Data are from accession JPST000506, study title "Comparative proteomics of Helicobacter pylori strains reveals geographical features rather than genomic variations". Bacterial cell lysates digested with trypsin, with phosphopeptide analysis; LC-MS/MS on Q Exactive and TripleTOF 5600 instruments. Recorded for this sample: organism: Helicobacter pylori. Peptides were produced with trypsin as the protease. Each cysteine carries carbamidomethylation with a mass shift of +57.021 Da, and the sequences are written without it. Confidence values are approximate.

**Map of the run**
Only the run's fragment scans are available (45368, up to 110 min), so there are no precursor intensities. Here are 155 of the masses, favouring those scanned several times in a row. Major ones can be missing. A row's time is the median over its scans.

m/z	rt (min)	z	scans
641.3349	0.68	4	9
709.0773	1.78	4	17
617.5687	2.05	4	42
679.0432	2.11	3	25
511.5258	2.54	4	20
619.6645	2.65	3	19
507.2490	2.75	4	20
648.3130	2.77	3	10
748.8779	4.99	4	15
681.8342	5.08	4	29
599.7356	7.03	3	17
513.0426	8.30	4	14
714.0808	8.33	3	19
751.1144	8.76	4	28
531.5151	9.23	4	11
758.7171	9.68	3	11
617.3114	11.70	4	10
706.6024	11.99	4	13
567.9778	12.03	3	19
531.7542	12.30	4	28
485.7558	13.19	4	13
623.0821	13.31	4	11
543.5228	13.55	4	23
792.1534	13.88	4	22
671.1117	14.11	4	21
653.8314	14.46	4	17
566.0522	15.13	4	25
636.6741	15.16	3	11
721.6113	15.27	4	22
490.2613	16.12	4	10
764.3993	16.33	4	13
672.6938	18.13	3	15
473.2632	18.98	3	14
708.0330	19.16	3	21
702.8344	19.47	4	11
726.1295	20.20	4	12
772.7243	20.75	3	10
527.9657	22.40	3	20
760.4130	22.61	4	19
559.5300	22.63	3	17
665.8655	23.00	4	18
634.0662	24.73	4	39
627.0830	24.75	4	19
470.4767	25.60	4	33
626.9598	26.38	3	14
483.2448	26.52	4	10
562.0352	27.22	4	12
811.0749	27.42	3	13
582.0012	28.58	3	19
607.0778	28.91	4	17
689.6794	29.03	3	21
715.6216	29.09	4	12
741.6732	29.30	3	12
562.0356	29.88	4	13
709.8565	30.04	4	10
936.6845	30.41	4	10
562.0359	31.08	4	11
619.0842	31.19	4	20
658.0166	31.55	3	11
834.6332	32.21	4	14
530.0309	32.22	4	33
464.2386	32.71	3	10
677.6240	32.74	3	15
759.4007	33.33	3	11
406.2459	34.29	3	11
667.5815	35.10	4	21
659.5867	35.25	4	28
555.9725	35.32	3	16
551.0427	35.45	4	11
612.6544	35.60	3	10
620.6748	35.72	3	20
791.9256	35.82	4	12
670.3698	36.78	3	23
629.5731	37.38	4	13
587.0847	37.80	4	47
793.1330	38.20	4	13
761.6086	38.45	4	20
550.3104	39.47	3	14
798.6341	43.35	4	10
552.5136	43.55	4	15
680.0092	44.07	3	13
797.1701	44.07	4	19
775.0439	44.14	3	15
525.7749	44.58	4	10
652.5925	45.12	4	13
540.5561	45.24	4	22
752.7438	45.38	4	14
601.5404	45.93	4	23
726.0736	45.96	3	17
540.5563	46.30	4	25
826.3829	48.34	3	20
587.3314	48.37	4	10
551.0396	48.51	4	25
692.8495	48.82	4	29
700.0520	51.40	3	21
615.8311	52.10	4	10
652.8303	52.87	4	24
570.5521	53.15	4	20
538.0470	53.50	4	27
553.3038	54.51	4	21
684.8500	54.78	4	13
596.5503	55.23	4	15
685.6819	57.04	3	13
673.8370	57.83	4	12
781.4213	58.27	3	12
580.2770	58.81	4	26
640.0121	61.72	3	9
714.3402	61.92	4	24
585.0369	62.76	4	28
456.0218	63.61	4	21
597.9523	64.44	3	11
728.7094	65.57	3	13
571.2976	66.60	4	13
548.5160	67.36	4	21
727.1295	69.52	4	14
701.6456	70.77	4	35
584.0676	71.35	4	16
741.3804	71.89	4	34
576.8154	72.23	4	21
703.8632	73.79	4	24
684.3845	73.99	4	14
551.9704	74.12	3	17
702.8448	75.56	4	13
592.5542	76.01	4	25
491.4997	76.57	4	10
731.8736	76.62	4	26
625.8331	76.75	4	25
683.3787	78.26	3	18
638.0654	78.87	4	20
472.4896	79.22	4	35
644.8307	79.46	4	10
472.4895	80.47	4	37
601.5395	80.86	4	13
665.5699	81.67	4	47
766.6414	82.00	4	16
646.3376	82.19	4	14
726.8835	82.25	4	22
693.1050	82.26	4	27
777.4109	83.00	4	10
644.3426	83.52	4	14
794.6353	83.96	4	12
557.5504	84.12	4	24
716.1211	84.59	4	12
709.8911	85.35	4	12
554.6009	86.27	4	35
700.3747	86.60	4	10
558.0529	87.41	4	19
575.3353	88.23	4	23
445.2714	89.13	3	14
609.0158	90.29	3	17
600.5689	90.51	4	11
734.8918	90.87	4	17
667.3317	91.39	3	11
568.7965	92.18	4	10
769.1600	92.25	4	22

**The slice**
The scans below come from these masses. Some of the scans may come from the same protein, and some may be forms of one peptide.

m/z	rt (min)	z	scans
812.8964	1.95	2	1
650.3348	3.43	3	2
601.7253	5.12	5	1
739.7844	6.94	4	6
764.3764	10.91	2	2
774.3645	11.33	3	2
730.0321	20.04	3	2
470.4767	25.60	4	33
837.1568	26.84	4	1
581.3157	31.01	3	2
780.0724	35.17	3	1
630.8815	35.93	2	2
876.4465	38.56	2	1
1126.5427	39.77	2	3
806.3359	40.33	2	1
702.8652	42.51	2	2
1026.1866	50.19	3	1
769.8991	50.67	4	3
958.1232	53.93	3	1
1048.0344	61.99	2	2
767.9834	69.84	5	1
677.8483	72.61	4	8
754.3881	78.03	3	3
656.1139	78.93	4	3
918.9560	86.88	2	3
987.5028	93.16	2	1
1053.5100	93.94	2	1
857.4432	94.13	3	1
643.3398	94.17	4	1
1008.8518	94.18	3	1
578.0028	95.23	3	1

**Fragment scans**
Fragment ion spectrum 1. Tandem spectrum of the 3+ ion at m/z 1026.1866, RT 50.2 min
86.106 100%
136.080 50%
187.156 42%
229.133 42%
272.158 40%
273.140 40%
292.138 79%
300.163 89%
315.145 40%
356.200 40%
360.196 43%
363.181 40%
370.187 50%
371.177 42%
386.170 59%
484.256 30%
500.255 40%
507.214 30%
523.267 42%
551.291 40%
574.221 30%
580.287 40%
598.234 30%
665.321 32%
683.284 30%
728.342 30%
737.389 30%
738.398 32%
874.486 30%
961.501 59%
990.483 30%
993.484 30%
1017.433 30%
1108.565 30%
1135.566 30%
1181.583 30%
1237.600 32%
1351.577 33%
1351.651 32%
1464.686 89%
Peptide candidates:
1. ADIAGAYQIINQQLLLNEFSHLTYANR: fairly confident
From: Phosphatidylglycerol lysyltransferase C-terminal domain-containing protein (BB406_03765, A0AAE5NYR1)
Ions assigned:
y12 1464.686
b3 300.163
y8 961.501
imm(Y) 136.080
y3 360.196
internal-NQQ 371.177
y4 523.267
a3 272.158
internal-INQ 356.200
y11 1351.651
y10 1237.600
internal-INQQ 484.256
y6 737.389
y7 874.486
y9 1108.565
y19-NH3²⁺ 1135.566

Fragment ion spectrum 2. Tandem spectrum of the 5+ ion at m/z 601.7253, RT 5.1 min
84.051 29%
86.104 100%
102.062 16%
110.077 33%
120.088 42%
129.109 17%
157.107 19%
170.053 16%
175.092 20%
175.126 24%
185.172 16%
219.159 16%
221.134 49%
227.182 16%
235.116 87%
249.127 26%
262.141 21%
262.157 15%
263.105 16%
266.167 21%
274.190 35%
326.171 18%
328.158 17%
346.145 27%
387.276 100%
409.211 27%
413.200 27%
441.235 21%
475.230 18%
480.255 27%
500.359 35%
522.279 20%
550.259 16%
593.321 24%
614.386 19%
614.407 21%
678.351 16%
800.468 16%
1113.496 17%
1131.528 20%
Peptide candidates:
1. SPLDHKPFEEYLHSQIAVIGENILVR: fairly confident
From: a variant or close relative of Elongation factor Ts (tsf, A0AAE7P6B7)
Ions assigned:
y3 387.276
y2 274.190
y4 500.359
b4 413.200
y1 175.126
y5 614.407
a5 522.279
y1-H2O 157.107
internal-PLD 326.171
b6 678.351
b5 550.259
y7 800.468

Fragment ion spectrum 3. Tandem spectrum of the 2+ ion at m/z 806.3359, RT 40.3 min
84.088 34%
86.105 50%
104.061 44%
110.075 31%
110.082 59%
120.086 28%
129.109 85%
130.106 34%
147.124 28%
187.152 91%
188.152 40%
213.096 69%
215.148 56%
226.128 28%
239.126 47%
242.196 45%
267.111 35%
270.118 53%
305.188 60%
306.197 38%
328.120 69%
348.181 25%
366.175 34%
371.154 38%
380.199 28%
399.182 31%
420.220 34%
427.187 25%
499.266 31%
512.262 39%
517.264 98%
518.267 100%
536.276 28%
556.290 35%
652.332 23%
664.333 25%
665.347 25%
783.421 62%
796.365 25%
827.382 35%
Peptide candidates: unknown

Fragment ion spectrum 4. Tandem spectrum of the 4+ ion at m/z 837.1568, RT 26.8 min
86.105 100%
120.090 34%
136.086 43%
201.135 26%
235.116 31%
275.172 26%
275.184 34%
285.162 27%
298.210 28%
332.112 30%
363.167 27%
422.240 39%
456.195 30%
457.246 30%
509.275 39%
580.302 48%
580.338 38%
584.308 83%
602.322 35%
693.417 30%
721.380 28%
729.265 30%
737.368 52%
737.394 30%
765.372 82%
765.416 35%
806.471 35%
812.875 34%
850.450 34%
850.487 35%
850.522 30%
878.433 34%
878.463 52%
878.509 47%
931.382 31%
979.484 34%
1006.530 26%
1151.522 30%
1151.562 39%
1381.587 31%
Peptide candidates:
1. RVSSATYITGDDDKDLASTDDIEALIASFGAK: fairly confident
From: a variant or close relative of Chemotaxis protein (HG562_00790, A0AAE7PHN8)
Ions assigned:
b6-H2O 584.308
b7 765.372
b8 878.463
y6 580.302
b11 1151.562
y4 422.240
y5 509.275
y8 806.471
b6 602.322
b15²⁺ 812.875
b9 979.484
b13 1381.587
a7 737.394
internal-TDD 332.112
y7 693.417
internal-ALI 298.210
internal-ASFG 363.167
y10 1006.530
y3 275.172

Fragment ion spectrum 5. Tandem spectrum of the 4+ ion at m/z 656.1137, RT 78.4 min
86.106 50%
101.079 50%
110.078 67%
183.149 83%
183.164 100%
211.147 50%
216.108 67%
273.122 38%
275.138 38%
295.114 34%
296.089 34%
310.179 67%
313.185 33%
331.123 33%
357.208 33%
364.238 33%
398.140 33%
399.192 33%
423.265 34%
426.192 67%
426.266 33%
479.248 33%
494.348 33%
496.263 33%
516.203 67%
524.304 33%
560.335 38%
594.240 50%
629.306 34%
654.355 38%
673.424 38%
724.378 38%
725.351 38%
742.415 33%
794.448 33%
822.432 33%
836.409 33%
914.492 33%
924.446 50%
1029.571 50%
Peptide candidates:
1. DANNTLIQALIPISQDLQIHIYK: fairly confident
From: Metalloendopeptidase like protein (NCTC13338_01021, A0A377IRH3)
Ions assigned:
y2 310.179
b5 516.203
b9-NH3 924.446
y8 1029.571
a3 273.122
y4 560.335
internal-PISQDL 654.355
y5 673.424
b7-H2O 724.378
b7-NH3 725.351
y3 423.265
b6 629.306
internal-IQA 313.185
internal-SQD 331.123
internal-IHI 364.238
b4-NH3 398.140

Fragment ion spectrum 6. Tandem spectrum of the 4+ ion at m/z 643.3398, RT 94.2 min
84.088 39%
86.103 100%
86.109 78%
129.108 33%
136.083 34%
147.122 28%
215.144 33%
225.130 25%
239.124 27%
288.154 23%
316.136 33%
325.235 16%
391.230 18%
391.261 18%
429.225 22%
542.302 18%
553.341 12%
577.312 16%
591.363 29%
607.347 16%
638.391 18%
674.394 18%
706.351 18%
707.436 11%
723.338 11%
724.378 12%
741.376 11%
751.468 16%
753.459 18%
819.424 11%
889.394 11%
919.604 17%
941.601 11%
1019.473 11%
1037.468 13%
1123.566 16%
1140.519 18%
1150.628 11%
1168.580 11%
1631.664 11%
Peptide candidates:
1. LQVEHTISEMVSGLNLIEWMIK: tentative
From: Biotin carboxylase (accC, A0AAN1K069), if the peptide is right
Ions assigned:
b2-NH3 225.130
y3 391.230
y5 706.351
y4 577.312
b10 1168.580
y6 819.424
b9-H2O 1019.473

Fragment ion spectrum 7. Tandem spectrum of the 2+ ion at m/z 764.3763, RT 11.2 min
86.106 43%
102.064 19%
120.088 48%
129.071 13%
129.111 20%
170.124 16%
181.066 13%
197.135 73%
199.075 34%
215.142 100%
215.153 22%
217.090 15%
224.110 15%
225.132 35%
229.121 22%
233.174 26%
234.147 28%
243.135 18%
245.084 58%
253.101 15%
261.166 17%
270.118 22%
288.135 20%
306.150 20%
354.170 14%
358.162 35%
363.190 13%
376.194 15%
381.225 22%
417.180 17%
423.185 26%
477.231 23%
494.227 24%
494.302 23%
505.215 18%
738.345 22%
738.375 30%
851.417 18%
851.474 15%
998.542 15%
Peptide candidates:
1. EIESAFIDELFSK: confident
From: Polyprenyl synthetase family protein (F7218_00695, A0A7K1NYJ3)
Ions assigned:
a2 215.142
internal-IDE 358.162
b2-H2O 225.132
y6 738.375
y2 234.147
y4 494.302
y3 381.225
internal-SAF 306.150
internal-SAF-H2O 288.135
b2 243.135
internal-FID 376.194
y7 851.474
y8 998.542
b3-H2O 354.170

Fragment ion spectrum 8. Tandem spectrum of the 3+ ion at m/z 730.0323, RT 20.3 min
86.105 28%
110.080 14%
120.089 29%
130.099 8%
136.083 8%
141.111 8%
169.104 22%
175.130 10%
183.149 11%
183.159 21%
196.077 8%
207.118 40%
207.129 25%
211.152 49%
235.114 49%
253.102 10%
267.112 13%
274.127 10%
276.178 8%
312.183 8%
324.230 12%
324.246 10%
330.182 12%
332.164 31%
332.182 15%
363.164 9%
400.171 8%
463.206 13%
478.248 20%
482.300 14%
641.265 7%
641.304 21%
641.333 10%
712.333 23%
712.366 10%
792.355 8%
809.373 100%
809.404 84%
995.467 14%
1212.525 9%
Peptide candidates:
1. SFIPLITGFGCSVPAYMATR: fairly confident
From: Fe(2+) transporter FeoB (feoB, Q9ZLF3)
Ions assigned:
y7 809.404
b2 235.114
a2 207.118
internal-PAY 332.164
y6 712.333
y5 641.304
y4 478.248
y9 995.467
internal-PLITG 482.300
internal-PAYM 463.206
internal-IPL 324.230
b3-H2O 330.182
internal-TGFG 363.164
y11 1212.525
y7-NH3 792.355

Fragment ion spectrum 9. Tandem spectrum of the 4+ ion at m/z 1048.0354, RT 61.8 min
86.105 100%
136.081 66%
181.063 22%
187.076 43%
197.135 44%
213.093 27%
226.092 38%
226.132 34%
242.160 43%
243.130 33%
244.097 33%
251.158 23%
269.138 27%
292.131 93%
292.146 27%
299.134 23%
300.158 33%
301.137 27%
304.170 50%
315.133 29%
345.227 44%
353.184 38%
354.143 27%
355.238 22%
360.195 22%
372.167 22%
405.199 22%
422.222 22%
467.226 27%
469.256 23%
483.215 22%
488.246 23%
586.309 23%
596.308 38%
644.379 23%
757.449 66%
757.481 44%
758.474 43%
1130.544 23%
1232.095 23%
Peptide candidates:
1. ADIAGAYQIINQQLLLNEFSHLTYANREEDLGLEGLR via the M+1 peak: tentative
2. ADIAGAYQIIN(+0.98)QQLLLNEFSHLTYANREEDLGLEGLR: doubtful
Deamidation and a 13C precursor both add about 1 Da.
From: Phosphatidylglycerol lysyltransferase C-terminal domain-containing protein (BB406_03765, A0AAE5NYR1), if the peptide is right
Ions assigned, taking the likeliest candidate:
internal-GAY 292.131
y7 757.449
y3 345.227
b2 187.076
b4-H2O 353.184
b3 300.158
y21²⁺ 1232.095
y6 644.379
b11 1130.544
internal-QII 355.238
internal-FSH 372.167

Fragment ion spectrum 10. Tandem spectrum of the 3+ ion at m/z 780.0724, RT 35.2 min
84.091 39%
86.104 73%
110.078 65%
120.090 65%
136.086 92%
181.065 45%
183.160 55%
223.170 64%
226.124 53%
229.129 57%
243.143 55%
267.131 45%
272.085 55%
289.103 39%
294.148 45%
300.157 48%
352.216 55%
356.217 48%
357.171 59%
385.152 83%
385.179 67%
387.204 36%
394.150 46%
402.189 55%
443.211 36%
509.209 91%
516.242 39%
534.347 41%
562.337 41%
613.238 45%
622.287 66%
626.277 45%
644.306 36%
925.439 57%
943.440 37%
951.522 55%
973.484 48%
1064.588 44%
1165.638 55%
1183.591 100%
Peptide candidates:
1. QCLLEVAELVPITLHLSCDK: fairly confident
From: a variant or close relative of Exonuclease (HGK51_01825, A0ABD7CBT4)
Ions assigned:
y10 1183.591
y4 509.209
b3-NH3 385.152
y5 622.287
b8-H2O 925.439
b3 402.189
y10-H2O 1165.638
internal-EVA 300.157
internal-LLE 356.217
y8 973.484
b5-H2O 626.277
internal-PITLH 562.337
b2 289.103
b8 943.440
internal-CLL 387.204
b5 644.306

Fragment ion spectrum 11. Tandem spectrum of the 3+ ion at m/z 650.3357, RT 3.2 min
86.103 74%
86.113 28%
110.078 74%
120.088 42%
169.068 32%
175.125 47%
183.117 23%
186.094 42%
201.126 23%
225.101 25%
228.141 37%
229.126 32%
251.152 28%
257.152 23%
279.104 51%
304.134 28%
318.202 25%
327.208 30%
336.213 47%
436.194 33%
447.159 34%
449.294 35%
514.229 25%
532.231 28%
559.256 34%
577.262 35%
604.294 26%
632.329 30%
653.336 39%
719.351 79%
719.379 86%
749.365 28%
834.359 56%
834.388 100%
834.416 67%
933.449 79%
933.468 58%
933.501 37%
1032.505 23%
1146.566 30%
Peptide candidates:
1. GQYDLILNVVDSTNLER: confident
From: Fe(2+) transporter FeoB (feoB, Q9ZLF3)
Ions assigned:
y7 834.388
y6 719.379
y8 933.468
y1 175.125
b2 186.094
b5 577.262
b4-NH3 447.159
b5-H2O 559.256
y5 632.329
internal-LNV 327.208
y10 1146.566
y9 1032.505
y4-H2O²⁺ 257.152

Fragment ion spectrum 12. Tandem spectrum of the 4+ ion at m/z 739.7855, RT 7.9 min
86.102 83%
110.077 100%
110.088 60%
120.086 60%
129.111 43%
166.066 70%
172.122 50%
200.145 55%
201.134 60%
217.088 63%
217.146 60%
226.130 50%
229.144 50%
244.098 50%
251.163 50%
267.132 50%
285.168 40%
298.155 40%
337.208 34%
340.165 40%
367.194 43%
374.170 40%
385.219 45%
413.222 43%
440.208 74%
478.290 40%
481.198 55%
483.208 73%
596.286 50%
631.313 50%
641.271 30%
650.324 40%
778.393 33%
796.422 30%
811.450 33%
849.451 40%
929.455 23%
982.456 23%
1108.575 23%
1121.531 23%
Peptide candidates: unassigned

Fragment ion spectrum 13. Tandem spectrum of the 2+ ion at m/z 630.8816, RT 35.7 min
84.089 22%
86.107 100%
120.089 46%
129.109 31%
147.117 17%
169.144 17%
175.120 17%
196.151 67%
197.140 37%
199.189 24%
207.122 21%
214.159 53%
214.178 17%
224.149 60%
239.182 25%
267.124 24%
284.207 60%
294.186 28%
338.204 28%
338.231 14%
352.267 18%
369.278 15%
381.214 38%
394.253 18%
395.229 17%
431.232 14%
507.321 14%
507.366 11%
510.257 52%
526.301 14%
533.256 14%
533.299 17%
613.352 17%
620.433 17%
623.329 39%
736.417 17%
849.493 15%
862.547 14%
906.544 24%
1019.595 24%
Peptide candidates:
1. QLLGLLLESFK: confident
From: Arginase (rocF, A0AAE7TRY7)
Ions assigned:
a2 214.159
y4 510.257
y5 623.329
y3 381.214
b3-NH3 338.204
y2 294.186
y8 906.544
y9 1019.595
b4-H2O 394.253
y1 147.117
b4-NH3 395.229
b6-H2O 620.433
y6 736.417
y7 849.493
b5-H2O 507.321
b8-H2O 862.547

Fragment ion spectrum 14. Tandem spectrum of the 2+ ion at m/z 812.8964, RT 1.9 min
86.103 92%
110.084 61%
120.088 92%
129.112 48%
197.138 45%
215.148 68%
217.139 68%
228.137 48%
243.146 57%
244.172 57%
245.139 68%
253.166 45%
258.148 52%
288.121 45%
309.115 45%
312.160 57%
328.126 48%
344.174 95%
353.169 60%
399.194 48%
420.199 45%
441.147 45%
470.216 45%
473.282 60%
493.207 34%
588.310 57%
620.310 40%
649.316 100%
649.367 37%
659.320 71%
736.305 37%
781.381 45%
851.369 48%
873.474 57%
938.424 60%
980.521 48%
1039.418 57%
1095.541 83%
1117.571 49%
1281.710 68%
Peptide candidates: unassigned

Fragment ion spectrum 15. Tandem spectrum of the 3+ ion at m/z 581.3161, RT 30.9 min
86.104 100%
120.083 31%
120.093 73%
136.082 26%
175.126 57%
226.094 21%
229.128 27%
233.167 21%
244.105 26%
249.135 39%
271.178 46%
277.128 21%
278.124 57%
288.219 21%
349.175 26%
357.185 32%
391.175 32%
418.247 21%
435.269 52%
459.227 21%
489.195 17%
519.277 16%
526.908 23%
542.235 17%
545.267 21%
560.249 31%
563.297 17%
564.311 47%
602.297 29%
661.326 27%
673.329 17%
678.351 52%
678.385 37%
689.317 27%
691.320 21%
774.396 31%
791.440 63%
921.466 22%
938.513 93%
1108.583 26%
Peptide candidates:
1. YGGAITAGLFLNEFIR: confident
From: Cytosol aminopeptidase (pepA, O25294)
Ions assigned:
y7 938.513
y6 791.440
b3 278.124
y5 678.351
y3 435.269
y4 564.311
y2-NH3 271.178
imm(F) 120.083
y6-NH3 774.396
y5-NH3 661.326
y9 1108.583
y7-NH3 921.466
b6-H2O 545.267
b8 691.320
y3-NH3 418.247
b8-H2O 673.329
b6 563.297

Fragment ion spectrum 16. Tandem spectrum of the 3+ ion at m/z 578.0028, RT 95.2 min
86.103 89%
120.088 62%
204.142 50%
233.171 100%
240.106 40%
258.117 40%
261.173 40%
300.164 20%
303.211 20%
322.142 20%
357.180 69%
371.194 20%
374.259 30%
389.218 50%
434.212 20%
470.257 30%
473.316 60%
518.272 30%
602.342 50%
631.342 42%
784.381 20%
Peptide candidates:
1. IFIQEVVSTLEGLVGK: fairly confident
From: Flagellar motor switch protein FliN (fliY, A0AAE7TS21)
Ions assigned:
a2 233.171
internal-QEV 357.180
y5 473.316
y2 204.142
y6 602.342
b5 631.342
b2 261.173
b3 374.259
internal-FIQE 518.272
internal-LEG 300.164
internal-IQE 371.194
y3 303.211

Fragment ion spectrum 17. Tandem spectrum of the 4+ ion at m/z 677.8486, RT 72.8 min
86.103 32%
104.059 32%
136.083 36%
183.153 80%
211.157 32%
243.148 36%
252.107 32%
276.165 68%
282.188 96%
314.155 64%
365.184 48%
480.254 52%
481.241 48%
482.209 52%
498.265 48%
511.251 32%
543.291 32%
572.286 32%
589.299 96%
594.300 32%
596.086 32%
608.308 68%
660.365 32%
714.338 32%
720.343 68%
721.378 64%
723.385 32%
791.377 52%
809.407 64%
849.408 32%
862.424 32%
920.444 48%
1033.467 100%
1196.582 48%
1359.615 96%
Peptide candidates:
1. QNAIALESAAVPLAYYLEAMGQQTR: fairly confident
From: Hop family outer membrane protein HopI (hopI, A0AAE7P8B7)
Ions assigned:
y5 589.299
y11 1359.615
y2 276.165
internal-PLAYY 608.308
y6 720.343
b3 314.155
b8-H2O 809.407
b5-H2O 480.254
y7 791.377
b5-NH3 481.241
b5 498.265
y8 920.444
y10 1196.582
internal-LAYY 511.251
y5-NH3 572.286
b7-NH3 723.385

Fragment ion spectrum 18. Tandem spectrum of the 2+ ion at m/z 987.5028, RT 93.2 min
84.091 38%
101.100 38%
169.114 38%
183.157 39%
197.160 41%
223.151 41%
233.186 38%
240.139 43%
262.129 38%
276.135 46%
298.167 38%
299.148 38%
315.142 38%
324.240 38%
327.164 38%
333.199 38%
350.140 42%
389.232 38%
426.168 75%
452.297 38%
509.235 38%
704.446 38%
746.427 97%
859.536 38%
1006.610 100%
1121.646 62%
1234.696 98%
Peptide candidates:
1. KGEDYFLDFIPIIFTR: fairly confident
From: Metalloendopeptidase like protein (NCTC13338_01021, A0A377IRH3)
Ions assigned:
y8 1006.610
y10 1234.696
y6 746.427
internal-DYF 426.168
y9 1121.646
y7 859.536

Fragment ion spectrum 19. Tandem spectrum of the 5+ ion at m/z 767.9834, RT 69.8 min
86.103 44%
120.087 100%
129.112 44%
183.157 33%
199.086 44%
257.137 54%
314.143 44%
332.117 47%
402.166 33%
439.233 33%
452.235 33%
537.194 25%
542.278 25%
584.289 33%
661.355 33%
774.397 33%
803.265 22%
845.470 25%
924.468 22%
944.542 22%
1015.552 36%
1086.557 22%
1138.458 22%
Peptide candidates: no reliable match

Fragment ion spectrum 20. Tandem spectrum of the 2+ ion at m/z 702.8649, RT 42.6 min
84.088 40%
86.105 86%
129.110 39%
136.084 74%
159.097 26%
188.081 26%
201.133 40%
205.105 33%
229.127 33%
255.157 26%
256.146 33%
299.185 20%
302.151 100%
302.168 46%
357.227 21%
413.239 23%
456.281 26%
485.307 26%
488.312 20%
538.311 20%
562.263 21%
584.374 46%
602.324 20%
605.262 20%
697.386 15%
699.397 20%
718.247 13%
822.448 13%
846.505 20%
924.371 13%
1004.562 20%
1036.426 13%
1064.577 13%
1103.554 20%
Peptide candidates:
1. KGVSLVDFWAPW: confident
From: Thioredoxin (trxA, A0A293UZF4)
Ions assigned:
y2 302.151
b6 584.374
y1 205.105
b5 485.307
b8 846.505
b10 1103.554
b7 699.397

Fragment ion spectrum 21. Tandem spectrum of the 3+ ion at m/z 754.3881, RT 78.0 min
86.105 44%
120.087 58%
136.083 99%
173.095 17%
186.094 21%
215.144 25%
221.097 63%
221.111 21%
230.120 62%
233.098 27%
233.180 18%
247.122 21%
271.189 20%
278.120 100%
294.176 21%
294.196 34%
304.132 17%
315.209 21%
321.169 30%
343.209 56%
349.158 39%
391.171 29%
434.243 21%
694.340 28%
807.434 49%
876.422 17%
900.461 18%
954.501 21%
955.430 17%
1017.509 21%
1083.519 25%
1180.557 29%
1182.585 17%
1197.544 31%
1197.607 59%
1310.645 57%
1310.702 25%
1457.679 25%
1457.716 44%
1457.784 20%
Compared with scan 15, the neutral mass is about 519.22 Da heavier. Shared peaks include scan 15's b3. Moved by the same mass: that scan's y3 to 954.501 (y7 here), y4 to 1083.519 (y8 here), y7 to 1457.716 (y11 here).
Peptide candidates:
1. YGGAITAGLFLNEFIRDEFK: confident
From: Cytosol aminopeptidase (pepA, O25294)
Ions assigned:
b3 278.120
b2 221.097
y9 1197.607
y6 807.434
y11 1457.716
b4 349.158
y9-NH3 1180.557
y5 694.340
y8 1083.519
y10 1310.702
y7 954.501
y2 294.176
y15²⁺ 900.461

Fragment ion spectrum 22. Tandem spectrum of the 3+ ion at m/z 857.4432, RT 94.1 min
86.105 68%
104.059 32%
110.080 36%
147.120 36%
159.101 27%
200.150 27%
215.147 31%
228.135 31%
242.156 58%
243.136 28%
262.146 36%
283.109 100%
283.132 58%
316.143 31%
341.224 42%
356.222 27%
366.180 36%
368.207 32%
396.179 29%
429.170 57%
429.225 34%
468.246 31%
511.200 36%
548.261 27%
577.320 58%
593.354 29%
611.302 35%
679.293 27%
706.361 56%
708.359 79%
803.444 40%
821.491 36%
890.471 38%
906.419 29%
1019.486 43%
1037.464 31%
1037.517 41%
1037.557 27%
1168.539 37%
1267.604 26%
Peptide candidates:
1. LQVEHTISEMVSGLNLIEWMIK: fairly confident
From: Biotin carboxylase (accC, A0AAN1K069)
Ions assigned:
b6 708.359
b2 242.156
y4 577.320
y5 706.361
b9-H2O 1019.486
b3 341.224
b9 1037.517
b7-H2O 803.444
b8-H2O 890.471
b10 1168.539
internal-VEH 366.180
internal-LIE 356.222
b11 1267.604

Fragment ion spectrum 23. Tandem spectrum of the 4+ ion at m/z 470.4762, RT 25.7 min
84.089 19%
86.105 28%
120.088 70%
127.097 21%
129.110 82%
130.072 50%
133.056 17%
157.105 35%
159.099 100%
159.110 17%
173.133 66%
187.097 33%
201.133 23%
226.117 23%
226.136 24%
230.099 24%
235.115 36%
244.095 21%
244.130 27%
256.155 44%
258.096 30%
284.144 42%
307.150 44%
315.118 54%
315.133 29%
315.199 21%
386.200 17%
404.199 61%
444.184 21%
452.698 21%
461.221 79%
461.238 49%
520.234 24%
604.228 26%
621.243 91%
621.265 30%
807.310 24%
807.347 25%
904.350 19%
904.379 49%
Peptide candidates:
1. GVSLVDFWAPWCGPCK: fairly confident
From: Thioredoxin (trxA, A0A293UZF4)
Ions assigned:
y5 621.243
y4 461.221
y3 404.199
internal-CGP 315.118
y7 904.379
y2 307.150
b3 244.130
y5-NH3 604.228
y6 807.310
b3-H2O 226.117
y7²⁺ 452.698
y4-NH3 444.184

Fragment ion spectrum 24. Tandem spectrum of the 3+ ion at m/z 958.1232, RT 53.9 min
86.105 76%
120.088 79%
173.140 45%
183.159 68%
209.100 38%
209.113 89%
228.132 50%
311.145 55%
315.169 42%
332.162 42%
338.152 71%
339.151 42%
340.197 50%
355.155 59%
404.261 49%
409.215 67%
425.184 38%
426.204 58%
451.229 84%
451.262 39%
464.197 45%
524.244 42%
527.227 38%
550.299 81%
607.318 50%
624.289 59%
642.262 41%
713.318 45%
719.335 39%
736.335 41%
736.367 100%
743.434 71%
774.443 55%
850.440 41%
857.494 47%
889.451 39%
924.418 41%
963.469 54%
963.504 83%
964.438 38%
Peptide candidates: unassigned

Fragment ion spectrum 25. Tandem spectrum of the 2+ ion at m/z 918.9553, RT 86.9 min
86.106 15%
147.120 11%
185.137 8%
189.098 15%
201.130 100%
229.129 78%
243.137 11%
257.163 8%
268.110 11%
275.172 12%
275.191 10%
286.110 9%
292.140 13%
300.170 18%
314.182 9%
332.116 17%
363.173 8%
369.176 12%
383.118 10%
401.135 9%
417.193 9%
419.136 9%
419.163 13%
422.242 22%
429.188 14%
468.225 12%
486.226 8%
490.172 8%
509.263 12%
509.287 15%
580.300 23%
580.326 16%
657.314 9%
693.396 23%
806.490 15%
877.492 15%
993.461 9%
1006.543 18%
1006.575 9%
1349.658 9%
Against scan 4, this peptide measures about 1508.70 Da lighter. The peaks in common include that scan's y3, y4, y5, y6, y8 and y10.
Peptide candidates:
1. DLASTDDIEALIASFGAK: confident
From: a variant or close relative of Chemotaxis protein (HG562_00790, A0AAE7PHN8)
Ions assigned:
a2 201.130
y6 580.300
y7 693.396
y4 422.242
y10 1006.543
y9 877.492
y8 806.490
internal-DIEA 429.188
y3 275.172
b4-H2O 369.176
y5 509.263
internal-STDD 419.136
y13 1349.658

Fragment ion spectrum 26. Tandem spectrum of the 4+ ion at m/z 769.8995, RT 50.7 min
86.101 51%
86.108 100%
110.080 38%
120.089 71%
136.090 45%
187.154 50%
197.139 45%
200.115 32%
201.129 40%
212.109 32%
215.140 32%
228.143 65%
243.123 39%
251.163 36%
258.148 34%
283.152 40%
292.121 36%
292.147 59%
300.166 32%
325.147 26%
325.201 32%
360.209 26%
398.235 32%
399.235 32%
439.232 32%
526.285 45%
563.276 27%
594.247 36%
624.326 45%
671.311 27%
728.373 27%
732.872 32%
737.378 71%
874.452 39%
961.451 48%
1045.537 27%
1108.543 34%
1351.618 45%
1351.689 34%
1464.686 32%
The same neutral mass as scan 1, in a different charge state. Shared peaks include that scan's b3, y6, y9 and y12.
Peptide candidates:
1. ADIAGAYQIINQQLLLNEFSHLTYANR: fairly confident
From: Phosphatidylglycerol lysyltransferase C-terminal domain-containing protein (BB406_03765, A0AAE5NYR1)
Ions assigned:
y6 737.378
y7³⁺ 292.147
y8 961.451
y5 624.326
y11 1351.618
y7 874.452
y9 1108.543
b3 300.166
y12²⁺ 732.872
internal-SHLT 439.232
y12 1464.686
y3 360.209

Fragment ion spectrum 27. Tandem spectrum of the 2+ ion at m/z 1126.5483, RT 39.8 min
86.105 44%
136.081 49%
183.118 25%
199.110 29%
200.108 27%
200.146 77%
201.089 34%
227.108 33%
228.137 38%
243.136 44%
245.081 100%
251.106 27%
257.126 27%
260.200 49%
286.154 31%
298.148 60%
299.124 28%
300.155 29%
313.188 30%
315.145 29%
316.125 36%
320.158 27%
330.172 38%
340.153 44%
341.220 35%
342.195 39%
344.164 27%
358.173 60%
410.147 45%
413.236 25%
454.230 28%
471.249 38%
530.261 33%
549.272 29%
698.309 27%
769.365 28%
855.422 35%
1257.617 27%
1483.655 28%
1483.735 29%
Peptide candidates:
1. EDIIAQVPEATMVSVYMDLK: fairly confident
From: RNA polymerase sigma factor RpoD (rpoD, P55993)
Ions assigned:
b2 245.081
internal-PEA 298.148
b3 358.173
y2 260.200
internal-YMD 410.147
b3-H2O 340.153
a3 330.172
b4 471.249
y7 855.422
internal-IAQ 313.188
y13 1483.735
internal-QVPE 454.230
y11 1257.617

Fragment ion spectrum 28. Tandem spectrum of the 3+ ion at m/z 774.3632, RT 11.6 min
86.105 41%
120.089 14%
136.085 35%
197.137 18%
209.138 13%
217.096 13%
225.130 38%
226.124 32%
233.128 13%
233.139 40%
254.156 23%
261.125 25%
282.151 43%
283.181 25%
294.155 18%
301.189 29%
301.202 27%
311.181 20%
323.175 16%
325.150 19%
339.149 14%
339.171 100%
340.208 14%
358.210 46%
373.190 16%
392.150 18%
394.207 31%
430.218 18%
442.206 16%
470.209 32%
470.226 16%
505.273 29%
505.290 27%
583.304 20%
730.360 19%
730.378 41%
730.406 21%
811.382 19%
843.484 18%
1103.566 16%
Peptide candidates:
1. (-17.03)-QLGGMLNNYDEPYLPQFGPGK: confident
From: Outer membrane protein (DD776_01730, A0A496JF80)
Ions assigned:
b4 339.171
y4 358.210
b3 282.151
y7 730.378
b2 225.130
internal-PQ 226.124
b5 470.209
y3 301.189
y5 505.273
y3-H2O 283.181
internal-PY 261.125
a3 254.156
b6 583.304
b8 811.382
a2 197.137
internal-PQFG 430.218
y8 843.484
internal-PQF 373.190
y10 1103.566
internal-PY-CO 233.128

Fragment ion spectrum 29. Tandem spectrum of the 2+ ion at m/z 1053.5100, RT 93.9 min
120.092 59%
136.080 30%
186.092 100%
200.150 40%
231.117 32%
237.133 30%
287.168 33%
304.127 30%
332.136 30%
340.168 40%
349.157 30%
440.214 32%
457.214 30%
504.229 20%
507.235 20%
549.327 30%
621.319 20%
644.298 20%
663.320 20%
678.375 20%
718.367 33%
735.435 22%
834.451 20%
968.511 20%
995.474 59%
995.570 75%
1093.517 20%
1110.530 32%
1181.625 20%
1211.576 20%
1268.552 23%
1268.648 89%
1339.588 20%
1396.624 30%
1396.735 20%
Peptide candidates:
1. ANIFTYGAGTDFLWNIFR: fairly confident
From: Outer membrane protein (DD776_01730, A0A496JF80)
Ions assigned:
b2 186.092
y7 995.570
imm(Y) 136.080
internal-YGAG 349.157
y4 549.327
b11-H2O 1093.517
y12 1396.735

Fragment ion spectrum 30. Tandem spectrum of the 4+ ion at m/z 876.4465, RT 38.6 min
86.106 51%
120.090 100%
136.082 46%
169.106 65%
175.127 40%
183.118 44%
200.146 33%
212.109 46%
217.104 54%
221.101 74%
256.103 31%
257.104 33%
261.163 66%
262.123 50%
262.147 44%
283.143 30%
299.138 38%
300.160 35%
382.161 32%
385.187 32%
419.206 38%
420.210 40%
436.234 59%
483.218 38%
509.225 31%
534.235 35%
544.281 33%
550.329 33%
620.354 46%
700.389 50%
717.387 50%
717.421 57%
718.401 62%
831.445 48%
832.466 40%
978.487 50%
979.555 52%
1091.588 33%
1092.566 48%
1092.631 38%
Peptide candidates: not identified
Some peaks fit a peptide that may have been co-isolated: GSQNFMFGYGAGTDVLFNPAIFNR/3 at m/z 875.08, with y3 436.234, b5 534.235, y5 620.354, y7 831.445, y9 1091.588

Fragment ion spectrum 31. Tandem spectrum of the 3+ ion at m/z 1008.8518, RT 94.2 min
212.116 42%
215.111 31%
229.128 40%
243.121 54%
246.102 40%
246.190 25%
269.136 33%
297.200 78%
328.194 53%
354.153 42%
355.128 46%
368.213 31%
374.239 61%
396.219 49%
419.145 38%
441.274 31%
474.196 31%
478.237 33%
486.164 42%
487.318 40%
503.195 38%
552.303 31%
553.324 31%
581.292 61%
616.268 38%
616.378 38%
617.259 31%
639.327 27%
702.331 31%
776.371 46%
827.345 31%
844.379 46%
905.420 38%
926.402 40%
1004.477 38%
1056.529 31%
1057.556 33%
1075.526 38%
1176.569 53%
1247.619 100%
Peptide candidates:
1. MNQEILDVLIVGAGPGGIATAVECEIAGVK: fairly confident
From: Pyridine nucleotide-disulfide oxidoreductase (B0X41_06280, A0AB36KC76)
Ions assigned:
y12 1247.619
y4 374.239
y11 1176.569
internal-PGGIA 396.219
y7 776.371
b7 844.379
b4-NH3 486.164
y5 487.318
b8-NH3 926.402
y8 905.420
y9 1004.477
b4 503.195
b5 616.268
y6 616.378
y10 1075.526
y10-H2O 1057.556
internal-CEIA 474.196
b7-NH3 827.345
b9 1056.529
y2 246.190

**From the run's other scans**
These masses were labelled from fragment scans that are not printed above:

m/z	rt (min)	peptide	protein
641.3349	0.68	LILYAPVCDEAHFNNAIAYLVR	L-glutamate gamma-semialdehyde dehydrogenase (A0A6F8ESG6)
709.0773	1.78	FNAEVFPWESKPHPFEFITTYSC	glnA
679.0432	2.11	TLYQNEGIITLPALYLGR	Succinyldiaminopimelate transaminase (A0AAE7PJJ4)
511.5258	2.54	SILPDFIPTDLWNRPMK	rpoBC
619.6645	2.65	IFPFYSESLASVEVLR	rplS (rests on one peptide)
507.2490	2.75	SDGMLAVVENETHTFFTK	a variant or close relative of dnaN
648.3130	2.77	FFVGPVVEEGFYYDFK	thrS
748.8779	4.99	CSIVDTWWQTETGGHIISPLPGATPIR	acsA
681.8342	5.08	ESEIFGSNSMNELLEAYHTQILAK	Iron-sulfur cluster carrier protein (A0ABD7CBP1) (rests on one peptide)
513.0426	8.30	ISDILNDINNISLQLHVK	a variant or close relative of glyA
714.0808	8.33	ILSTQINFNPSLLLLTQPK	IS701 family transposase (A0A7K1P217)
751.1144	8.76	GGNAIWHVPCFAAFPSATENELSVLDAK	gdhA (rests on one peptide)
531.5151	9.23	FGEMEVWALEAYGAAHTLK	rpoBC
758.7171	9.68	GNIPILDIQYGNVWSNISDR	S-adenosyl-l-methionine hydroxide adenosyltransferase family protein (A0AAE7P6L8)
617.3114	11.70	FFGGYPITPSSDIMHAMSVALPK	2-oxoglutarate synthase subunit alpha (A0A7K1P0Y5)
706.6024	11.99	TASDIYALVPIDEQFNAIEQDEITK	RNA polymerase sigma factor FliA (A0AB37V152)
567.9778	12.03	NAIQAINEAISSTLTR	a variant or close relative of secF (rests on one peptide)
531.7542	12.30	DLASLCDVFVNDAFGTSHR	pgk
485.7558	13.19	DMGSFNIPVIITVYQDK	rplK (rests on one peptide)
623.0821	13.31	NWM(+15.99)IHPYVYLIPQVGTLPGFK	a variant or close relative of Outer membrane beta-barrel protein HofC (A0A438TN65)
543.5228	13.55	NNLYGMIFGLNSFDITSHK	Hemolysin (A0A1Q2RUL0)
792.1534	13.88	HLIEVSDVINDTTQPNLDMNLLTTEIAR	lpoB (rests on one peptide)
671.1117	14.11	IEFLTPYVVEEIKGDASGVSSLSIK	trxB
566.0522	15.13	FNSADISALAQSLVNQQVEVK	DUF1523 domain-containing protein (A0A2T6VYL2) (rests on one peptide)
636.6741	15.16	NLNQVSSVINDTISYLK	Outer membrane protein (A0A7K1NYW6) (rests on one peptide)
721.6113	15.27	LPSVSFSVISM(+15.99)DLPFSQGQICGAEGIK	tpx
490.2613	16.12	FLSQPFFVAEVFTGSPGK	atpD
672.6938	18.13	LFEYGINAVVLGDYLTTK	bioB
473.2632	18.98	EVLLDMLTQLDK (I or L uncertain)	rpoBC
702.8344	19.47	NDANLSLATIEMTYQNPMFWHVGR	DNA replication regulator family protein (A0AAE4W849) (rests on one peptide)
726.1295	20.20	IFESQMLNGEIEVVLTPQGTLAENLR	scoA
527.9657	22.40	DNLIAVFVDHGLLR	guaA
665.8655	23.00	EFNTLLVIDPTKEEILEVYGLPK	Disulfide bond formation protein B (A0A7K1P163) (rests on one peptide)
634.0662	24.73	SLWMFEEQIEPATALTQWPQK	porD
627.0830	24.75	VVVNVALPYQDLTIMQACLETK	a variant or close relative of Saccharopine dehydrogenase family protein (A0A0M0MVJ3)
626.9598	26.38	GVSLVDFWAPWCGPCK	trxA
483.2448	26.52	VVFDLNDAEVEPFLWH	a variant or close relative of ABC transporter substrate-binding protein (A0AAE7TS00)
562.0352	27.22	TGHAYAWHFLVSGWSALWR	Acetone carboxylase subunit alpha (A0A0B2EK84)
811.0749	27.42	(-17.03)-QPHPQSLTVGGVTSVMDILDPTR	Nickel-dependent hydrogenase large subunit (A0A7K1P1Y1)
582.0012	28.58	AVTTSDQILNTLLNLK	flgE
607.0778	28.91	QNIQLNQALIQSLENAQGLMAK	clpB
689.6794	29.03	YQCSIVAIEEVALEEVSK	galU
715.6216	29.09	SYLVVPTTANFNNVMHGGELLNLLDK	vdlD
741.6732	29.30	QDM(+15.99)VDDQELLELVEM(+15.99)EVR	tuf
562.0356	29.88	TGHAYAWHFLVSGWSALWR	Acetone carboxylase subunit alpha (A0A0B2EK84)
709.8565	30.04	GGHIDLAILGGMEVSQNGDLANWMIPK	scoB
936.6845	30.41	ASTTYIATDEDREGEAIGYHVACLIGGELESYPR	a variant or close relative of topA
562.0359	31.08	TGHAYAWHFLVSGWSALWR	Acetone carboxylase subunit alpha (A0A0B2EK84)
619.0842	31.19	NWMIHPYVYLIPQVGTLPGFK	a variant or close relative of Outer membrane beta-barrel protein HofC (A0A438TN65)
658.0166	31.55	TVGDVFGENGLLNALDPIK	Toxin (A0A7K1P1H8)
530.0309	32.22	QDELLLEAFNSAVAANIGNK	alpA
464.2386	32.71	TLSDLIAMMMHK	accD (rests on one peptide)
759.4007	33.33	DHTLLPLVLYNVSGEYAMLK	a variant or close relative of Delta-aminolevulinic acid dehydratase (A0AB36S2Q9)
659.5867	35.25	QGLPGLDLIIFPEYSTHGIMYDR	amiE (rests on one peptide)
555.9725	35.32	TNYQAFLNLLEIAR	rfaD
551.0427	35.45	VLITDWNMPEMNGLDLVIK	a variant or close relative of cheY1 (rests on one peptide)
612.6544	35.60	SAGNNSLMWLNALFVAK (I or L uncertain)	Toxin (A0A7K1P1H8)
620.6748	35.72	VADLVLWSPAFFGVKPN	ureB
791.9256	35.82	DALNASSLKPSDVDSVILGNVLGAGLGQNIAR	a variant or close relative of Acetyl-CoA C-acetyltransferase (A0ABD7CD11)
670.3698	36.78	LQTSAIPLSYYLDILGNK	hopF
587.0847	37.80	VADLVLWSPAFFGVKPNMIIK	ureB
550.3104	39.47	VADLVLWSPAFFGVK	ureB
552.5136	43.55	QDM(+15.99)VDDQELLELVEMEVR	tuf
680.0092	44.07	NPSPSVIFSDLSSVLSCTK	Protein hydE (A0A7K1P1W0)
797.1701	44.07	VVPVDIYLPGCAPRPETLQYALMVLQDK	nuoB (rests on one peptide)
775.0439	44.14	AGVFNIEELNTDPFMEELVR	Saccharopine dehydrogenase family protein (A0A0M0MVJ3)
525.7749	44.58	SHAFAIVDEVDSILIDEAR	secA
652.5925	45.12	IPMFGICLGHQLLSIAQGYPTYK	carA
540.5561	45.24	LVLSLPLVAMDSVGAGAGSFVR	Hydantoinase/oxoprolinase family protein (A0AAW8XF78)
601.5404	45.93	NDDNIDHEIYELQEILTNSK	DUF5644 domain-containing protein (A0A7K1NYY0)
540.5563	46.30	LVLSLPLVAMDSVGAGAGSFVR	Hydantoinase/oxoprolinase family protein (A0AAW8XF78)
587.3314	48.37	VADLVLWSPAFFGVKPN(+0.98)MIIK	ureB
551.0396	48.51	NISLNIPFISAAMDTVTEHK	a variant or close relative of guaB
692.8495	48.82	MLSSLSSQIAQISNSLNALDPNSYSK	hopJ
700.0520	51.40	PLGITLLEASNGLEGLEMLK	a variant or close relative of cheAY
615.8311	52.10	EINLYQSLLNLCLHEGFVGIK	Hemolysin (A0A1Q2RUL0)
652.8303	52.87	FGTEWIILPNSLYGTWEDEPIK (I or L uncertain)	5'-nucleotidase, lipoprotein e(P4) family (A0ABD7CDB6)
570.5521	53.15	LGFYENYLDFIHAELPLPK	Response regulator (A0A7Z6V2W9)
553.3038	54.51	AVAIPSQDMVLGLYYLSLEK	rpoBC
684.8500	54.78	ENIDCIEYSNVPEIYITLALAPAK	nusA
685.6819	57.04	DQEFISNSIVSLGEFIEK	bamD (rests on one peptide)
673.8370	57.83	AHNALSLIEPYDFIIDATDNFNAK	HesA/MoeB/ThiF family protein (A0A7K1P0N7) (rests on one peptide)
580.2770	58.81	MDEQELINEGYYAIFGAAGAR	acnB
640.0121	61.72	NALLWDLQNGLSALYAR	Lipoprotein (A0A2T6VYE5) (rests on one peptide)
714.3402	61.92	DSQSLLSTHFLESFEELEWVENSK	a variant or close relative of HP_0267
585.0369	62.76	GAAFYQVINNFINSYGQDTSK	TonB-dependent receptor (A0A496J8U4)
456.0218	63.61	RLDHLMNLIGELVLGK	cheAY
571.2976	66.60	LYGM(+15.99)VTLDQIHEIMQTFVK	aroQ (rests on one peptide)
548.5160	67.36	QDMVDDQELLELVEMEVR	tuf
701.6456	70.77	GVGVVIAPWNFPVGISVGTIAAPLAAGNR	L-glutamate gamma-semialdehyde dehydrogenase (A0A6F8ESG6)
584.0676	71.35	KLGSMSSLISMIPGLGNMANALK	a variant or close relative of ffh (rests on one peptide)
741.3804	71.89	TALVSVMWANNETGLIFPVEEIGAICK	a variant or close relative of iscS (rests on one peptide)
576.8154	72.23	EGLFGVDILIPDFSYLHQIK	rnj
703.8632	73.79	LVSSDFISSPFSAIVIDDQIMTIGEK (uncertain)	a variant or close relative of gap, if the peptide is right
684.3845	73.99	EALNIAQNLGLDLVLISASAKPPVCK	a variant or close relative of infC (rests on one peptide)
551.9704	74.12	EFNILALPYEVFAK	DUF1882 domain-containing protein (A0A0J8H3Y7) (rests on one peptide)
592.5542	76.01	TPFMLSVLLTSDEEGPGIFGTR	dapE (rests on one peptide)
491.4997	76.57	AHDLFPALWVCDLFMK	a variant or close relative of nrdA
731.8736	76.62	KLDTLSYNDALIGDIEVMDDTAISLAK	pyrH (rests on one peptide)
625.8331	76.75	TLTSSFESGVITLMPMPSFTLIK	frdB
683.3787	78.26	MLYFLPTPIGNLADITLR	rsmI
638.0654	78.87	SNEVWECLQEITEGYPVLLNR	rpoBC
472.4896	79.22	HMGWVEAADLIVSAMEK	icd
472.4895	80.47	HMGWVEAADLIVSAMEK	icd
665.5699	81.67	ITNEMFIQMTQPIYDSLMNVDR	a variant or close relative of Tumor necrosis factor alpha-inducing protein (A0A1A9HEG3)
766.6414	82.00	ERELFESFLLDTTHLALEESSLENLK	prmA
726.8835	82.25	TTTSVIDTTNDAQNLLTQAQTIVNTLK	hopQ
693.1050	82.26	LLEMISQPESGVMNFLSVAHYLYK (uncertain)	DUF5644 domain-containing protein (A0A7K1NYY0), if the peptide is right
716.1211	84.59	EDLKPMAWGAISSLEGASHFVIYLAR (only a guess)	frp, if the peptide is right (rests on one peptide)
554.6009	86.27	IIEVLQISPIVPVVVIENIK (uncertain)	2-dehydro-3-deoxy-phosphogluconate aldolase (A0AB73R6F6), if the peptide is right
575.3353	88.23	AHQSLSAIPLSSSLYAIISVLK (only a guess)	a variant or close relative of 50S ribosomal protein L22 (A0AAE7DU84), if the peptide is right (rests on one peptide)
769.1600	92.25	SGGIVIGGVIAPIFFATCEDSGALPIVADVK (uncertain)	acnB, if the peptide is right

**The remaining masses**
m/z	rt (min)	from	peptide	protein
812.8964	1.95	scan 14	unlabelled	-
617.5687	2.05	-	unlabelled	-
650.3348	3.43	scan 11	GQYDLILNVVDSTNLER	feoB
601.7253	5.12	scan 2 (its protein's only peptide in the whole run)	SPLDHKPFEEYLHSQIAVIGENILVR	a variant or close relative of tsf (rests on one peptide)
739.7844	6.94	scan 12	unlabelled	-
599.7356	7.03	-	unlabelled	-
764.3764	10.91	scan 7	EIESAFIDELFSK	Polyprenyl synthetase family protein (A0A7K1NYJ3)
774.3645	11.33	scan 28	(-17.03)-QLGGMLNNYDEPYLPQFGPGK	Outer membrane protein (A0A496JF80)
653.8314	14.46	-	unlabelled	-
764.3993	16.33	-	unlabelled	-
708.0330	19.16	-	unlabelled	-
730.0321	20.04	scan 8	SFIPLITGFGCSVPAYMATR	feoB
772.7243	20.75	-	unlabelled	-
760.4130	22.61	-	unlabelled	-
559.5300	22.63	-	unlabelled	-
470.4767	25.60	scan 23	GVSLVDFWAPWCGPCK	trxA
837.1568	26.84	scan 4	RVSSATYITGDDDKDLASTDDIEALIASFGAK	a variant or close relative of Chemotaxis protein (A0AAE7PHN8)
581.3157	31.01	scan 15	YGGAITAGLFLNEFIR	pepA
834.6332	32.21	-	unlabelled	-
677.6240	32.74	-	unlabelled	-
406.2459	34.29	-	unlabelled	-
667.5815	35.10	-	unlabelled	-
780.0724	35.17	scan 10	QCLLEVAELVPITLHLSCDK	a variant or close relative of Exonuclease (A0ABD7CBT4)
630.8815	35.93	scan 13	QLLGLLLESFK	rocF
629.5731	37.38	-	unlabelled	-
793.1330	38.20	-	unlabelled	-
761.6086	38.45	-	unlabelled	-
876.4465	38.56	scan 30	unlabelled	-
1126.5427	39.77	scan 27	EDIIAQVPEATMVSVYMDLK	rpoD
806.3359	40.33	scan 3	unlabelled	-
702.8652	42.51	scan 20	KGVSLVDFWAPW	trxA
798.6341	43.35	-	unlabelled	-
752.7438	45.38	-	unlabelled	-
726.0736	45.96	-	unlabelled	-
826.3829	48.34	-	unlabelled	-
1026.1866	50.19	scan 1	ADIAGAYQIINQQLLLNEFSHLTYANR	Phosphatidylglycerol lysyltransferase C-terminal domain-containing protein (A0AAE5NYR1)
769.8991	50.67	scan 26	ADIAGAYQIINQQLLLNEFSHLTYANR	Phosphatidylglycerol lysyltransferase C-terminal domain-containing protein (A0AAE5NYR1)
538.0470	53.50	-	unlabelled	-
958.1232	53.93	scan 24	unlabelled	-
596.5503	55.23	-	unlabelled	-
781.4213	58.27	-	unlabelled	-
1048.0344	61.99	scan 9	ADIAGAYQIINQQLLLNEFSHLTYANREEDLGLEGLR via the M+1 peak (only a guess)	Phosphatidylglycerol lysyltransferase C-terminal domain-containing protein (A0AAE5NYR1), if the peptide is right
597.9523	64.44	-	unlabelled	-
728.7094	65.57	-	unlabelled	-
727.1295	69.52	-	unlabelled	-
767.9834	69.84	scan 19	unlabelled	-
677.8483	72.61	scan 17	QNAIALESAAVPLAYYLEAMGQQTR	hopI
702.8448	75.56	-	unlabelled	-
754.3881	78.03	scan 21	YGGAITAGLFLNEFIRDEFK	pepA
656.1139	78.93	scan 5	DANNTLIQALIPISQDLQIHIYK	Metalloendopeptidase like protein (A0A377IRH3)
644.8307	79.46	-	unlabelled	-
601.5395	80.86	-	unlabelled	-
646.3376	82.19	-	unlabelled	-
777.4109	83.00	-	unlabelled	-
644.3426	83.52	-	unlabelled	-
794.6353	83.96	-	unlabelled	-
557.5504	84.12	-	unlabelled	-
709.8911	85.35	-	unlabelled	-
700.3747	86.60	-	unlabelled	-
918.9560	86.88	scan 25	DLASTDDIEALIASFGAK	a variant or close relative of Chemotaxis protein (A0AAE7PHN8)
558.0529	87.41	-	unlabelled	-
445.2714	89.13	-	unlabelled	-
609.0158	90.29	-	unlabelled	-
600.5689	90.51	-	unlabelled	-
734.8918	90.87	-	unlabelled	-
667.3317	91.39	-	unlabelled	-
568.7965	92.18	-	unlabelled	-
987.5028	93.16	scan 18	KGEDYFLDFIPIIFTR	Metalloendopeptidase like protein (A0A377IRH3)
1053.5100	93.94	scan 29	ANIFTYGAGTDFLWNIFR	Outer membrane protein (A0A496JF80)
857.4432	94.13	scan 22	LQVEHTISEMVSGLNLIEWMIK	accC
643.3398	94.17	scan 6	LQVEHTISEMVSGLNLIEWMIK (uncertain)	accC, if the peptide is right
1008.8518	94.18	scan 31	MNQEILDVLIVGAGPGGIATAVECEIAGVK	Pyridine nucleotide-disulfide oxidoreductase (A0AB36KC76)
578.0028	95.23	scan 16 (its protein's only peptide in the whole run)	IFIQEVVSTLEGLVGK	fliY (rests on one peptide)

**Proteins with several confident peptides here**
- Scans 4 and 25: 2 peptides of Chemotaxis protein (HG562_00790, A0AAE7PHN8) or of its close relatives.
- Scans 5 and 18: 2 peptides of Metalloendopeptidase like protein (NCTC13338_01021, A0A377IRH3). These scans cover residues 93-131 of its 619 residues.
- Scans 8 and 11: 2 peptides of Fe(2+) transporter FeoB (feoB, Q9ZLF3). These scans cover residues 80-96 and 330-349 of its 642 residues.
- Scans 15 and 21: 2 peptides of Cytosol aminopeptidase (pepA, O25294). These scans cover residues 433-452 of its 496 residues.
- Scans 20 and 23: 2 peptides of Thioredoxin (trxA, A0A293UZF4). These scans cover residues 18-34 of its 106 residues.
- Scans 28 and 29: 2 peptides of Outer membrane protein (DD776_01730, A0A496JF80). These scans cover residues 277-297 and 347-364 of its 476 residues.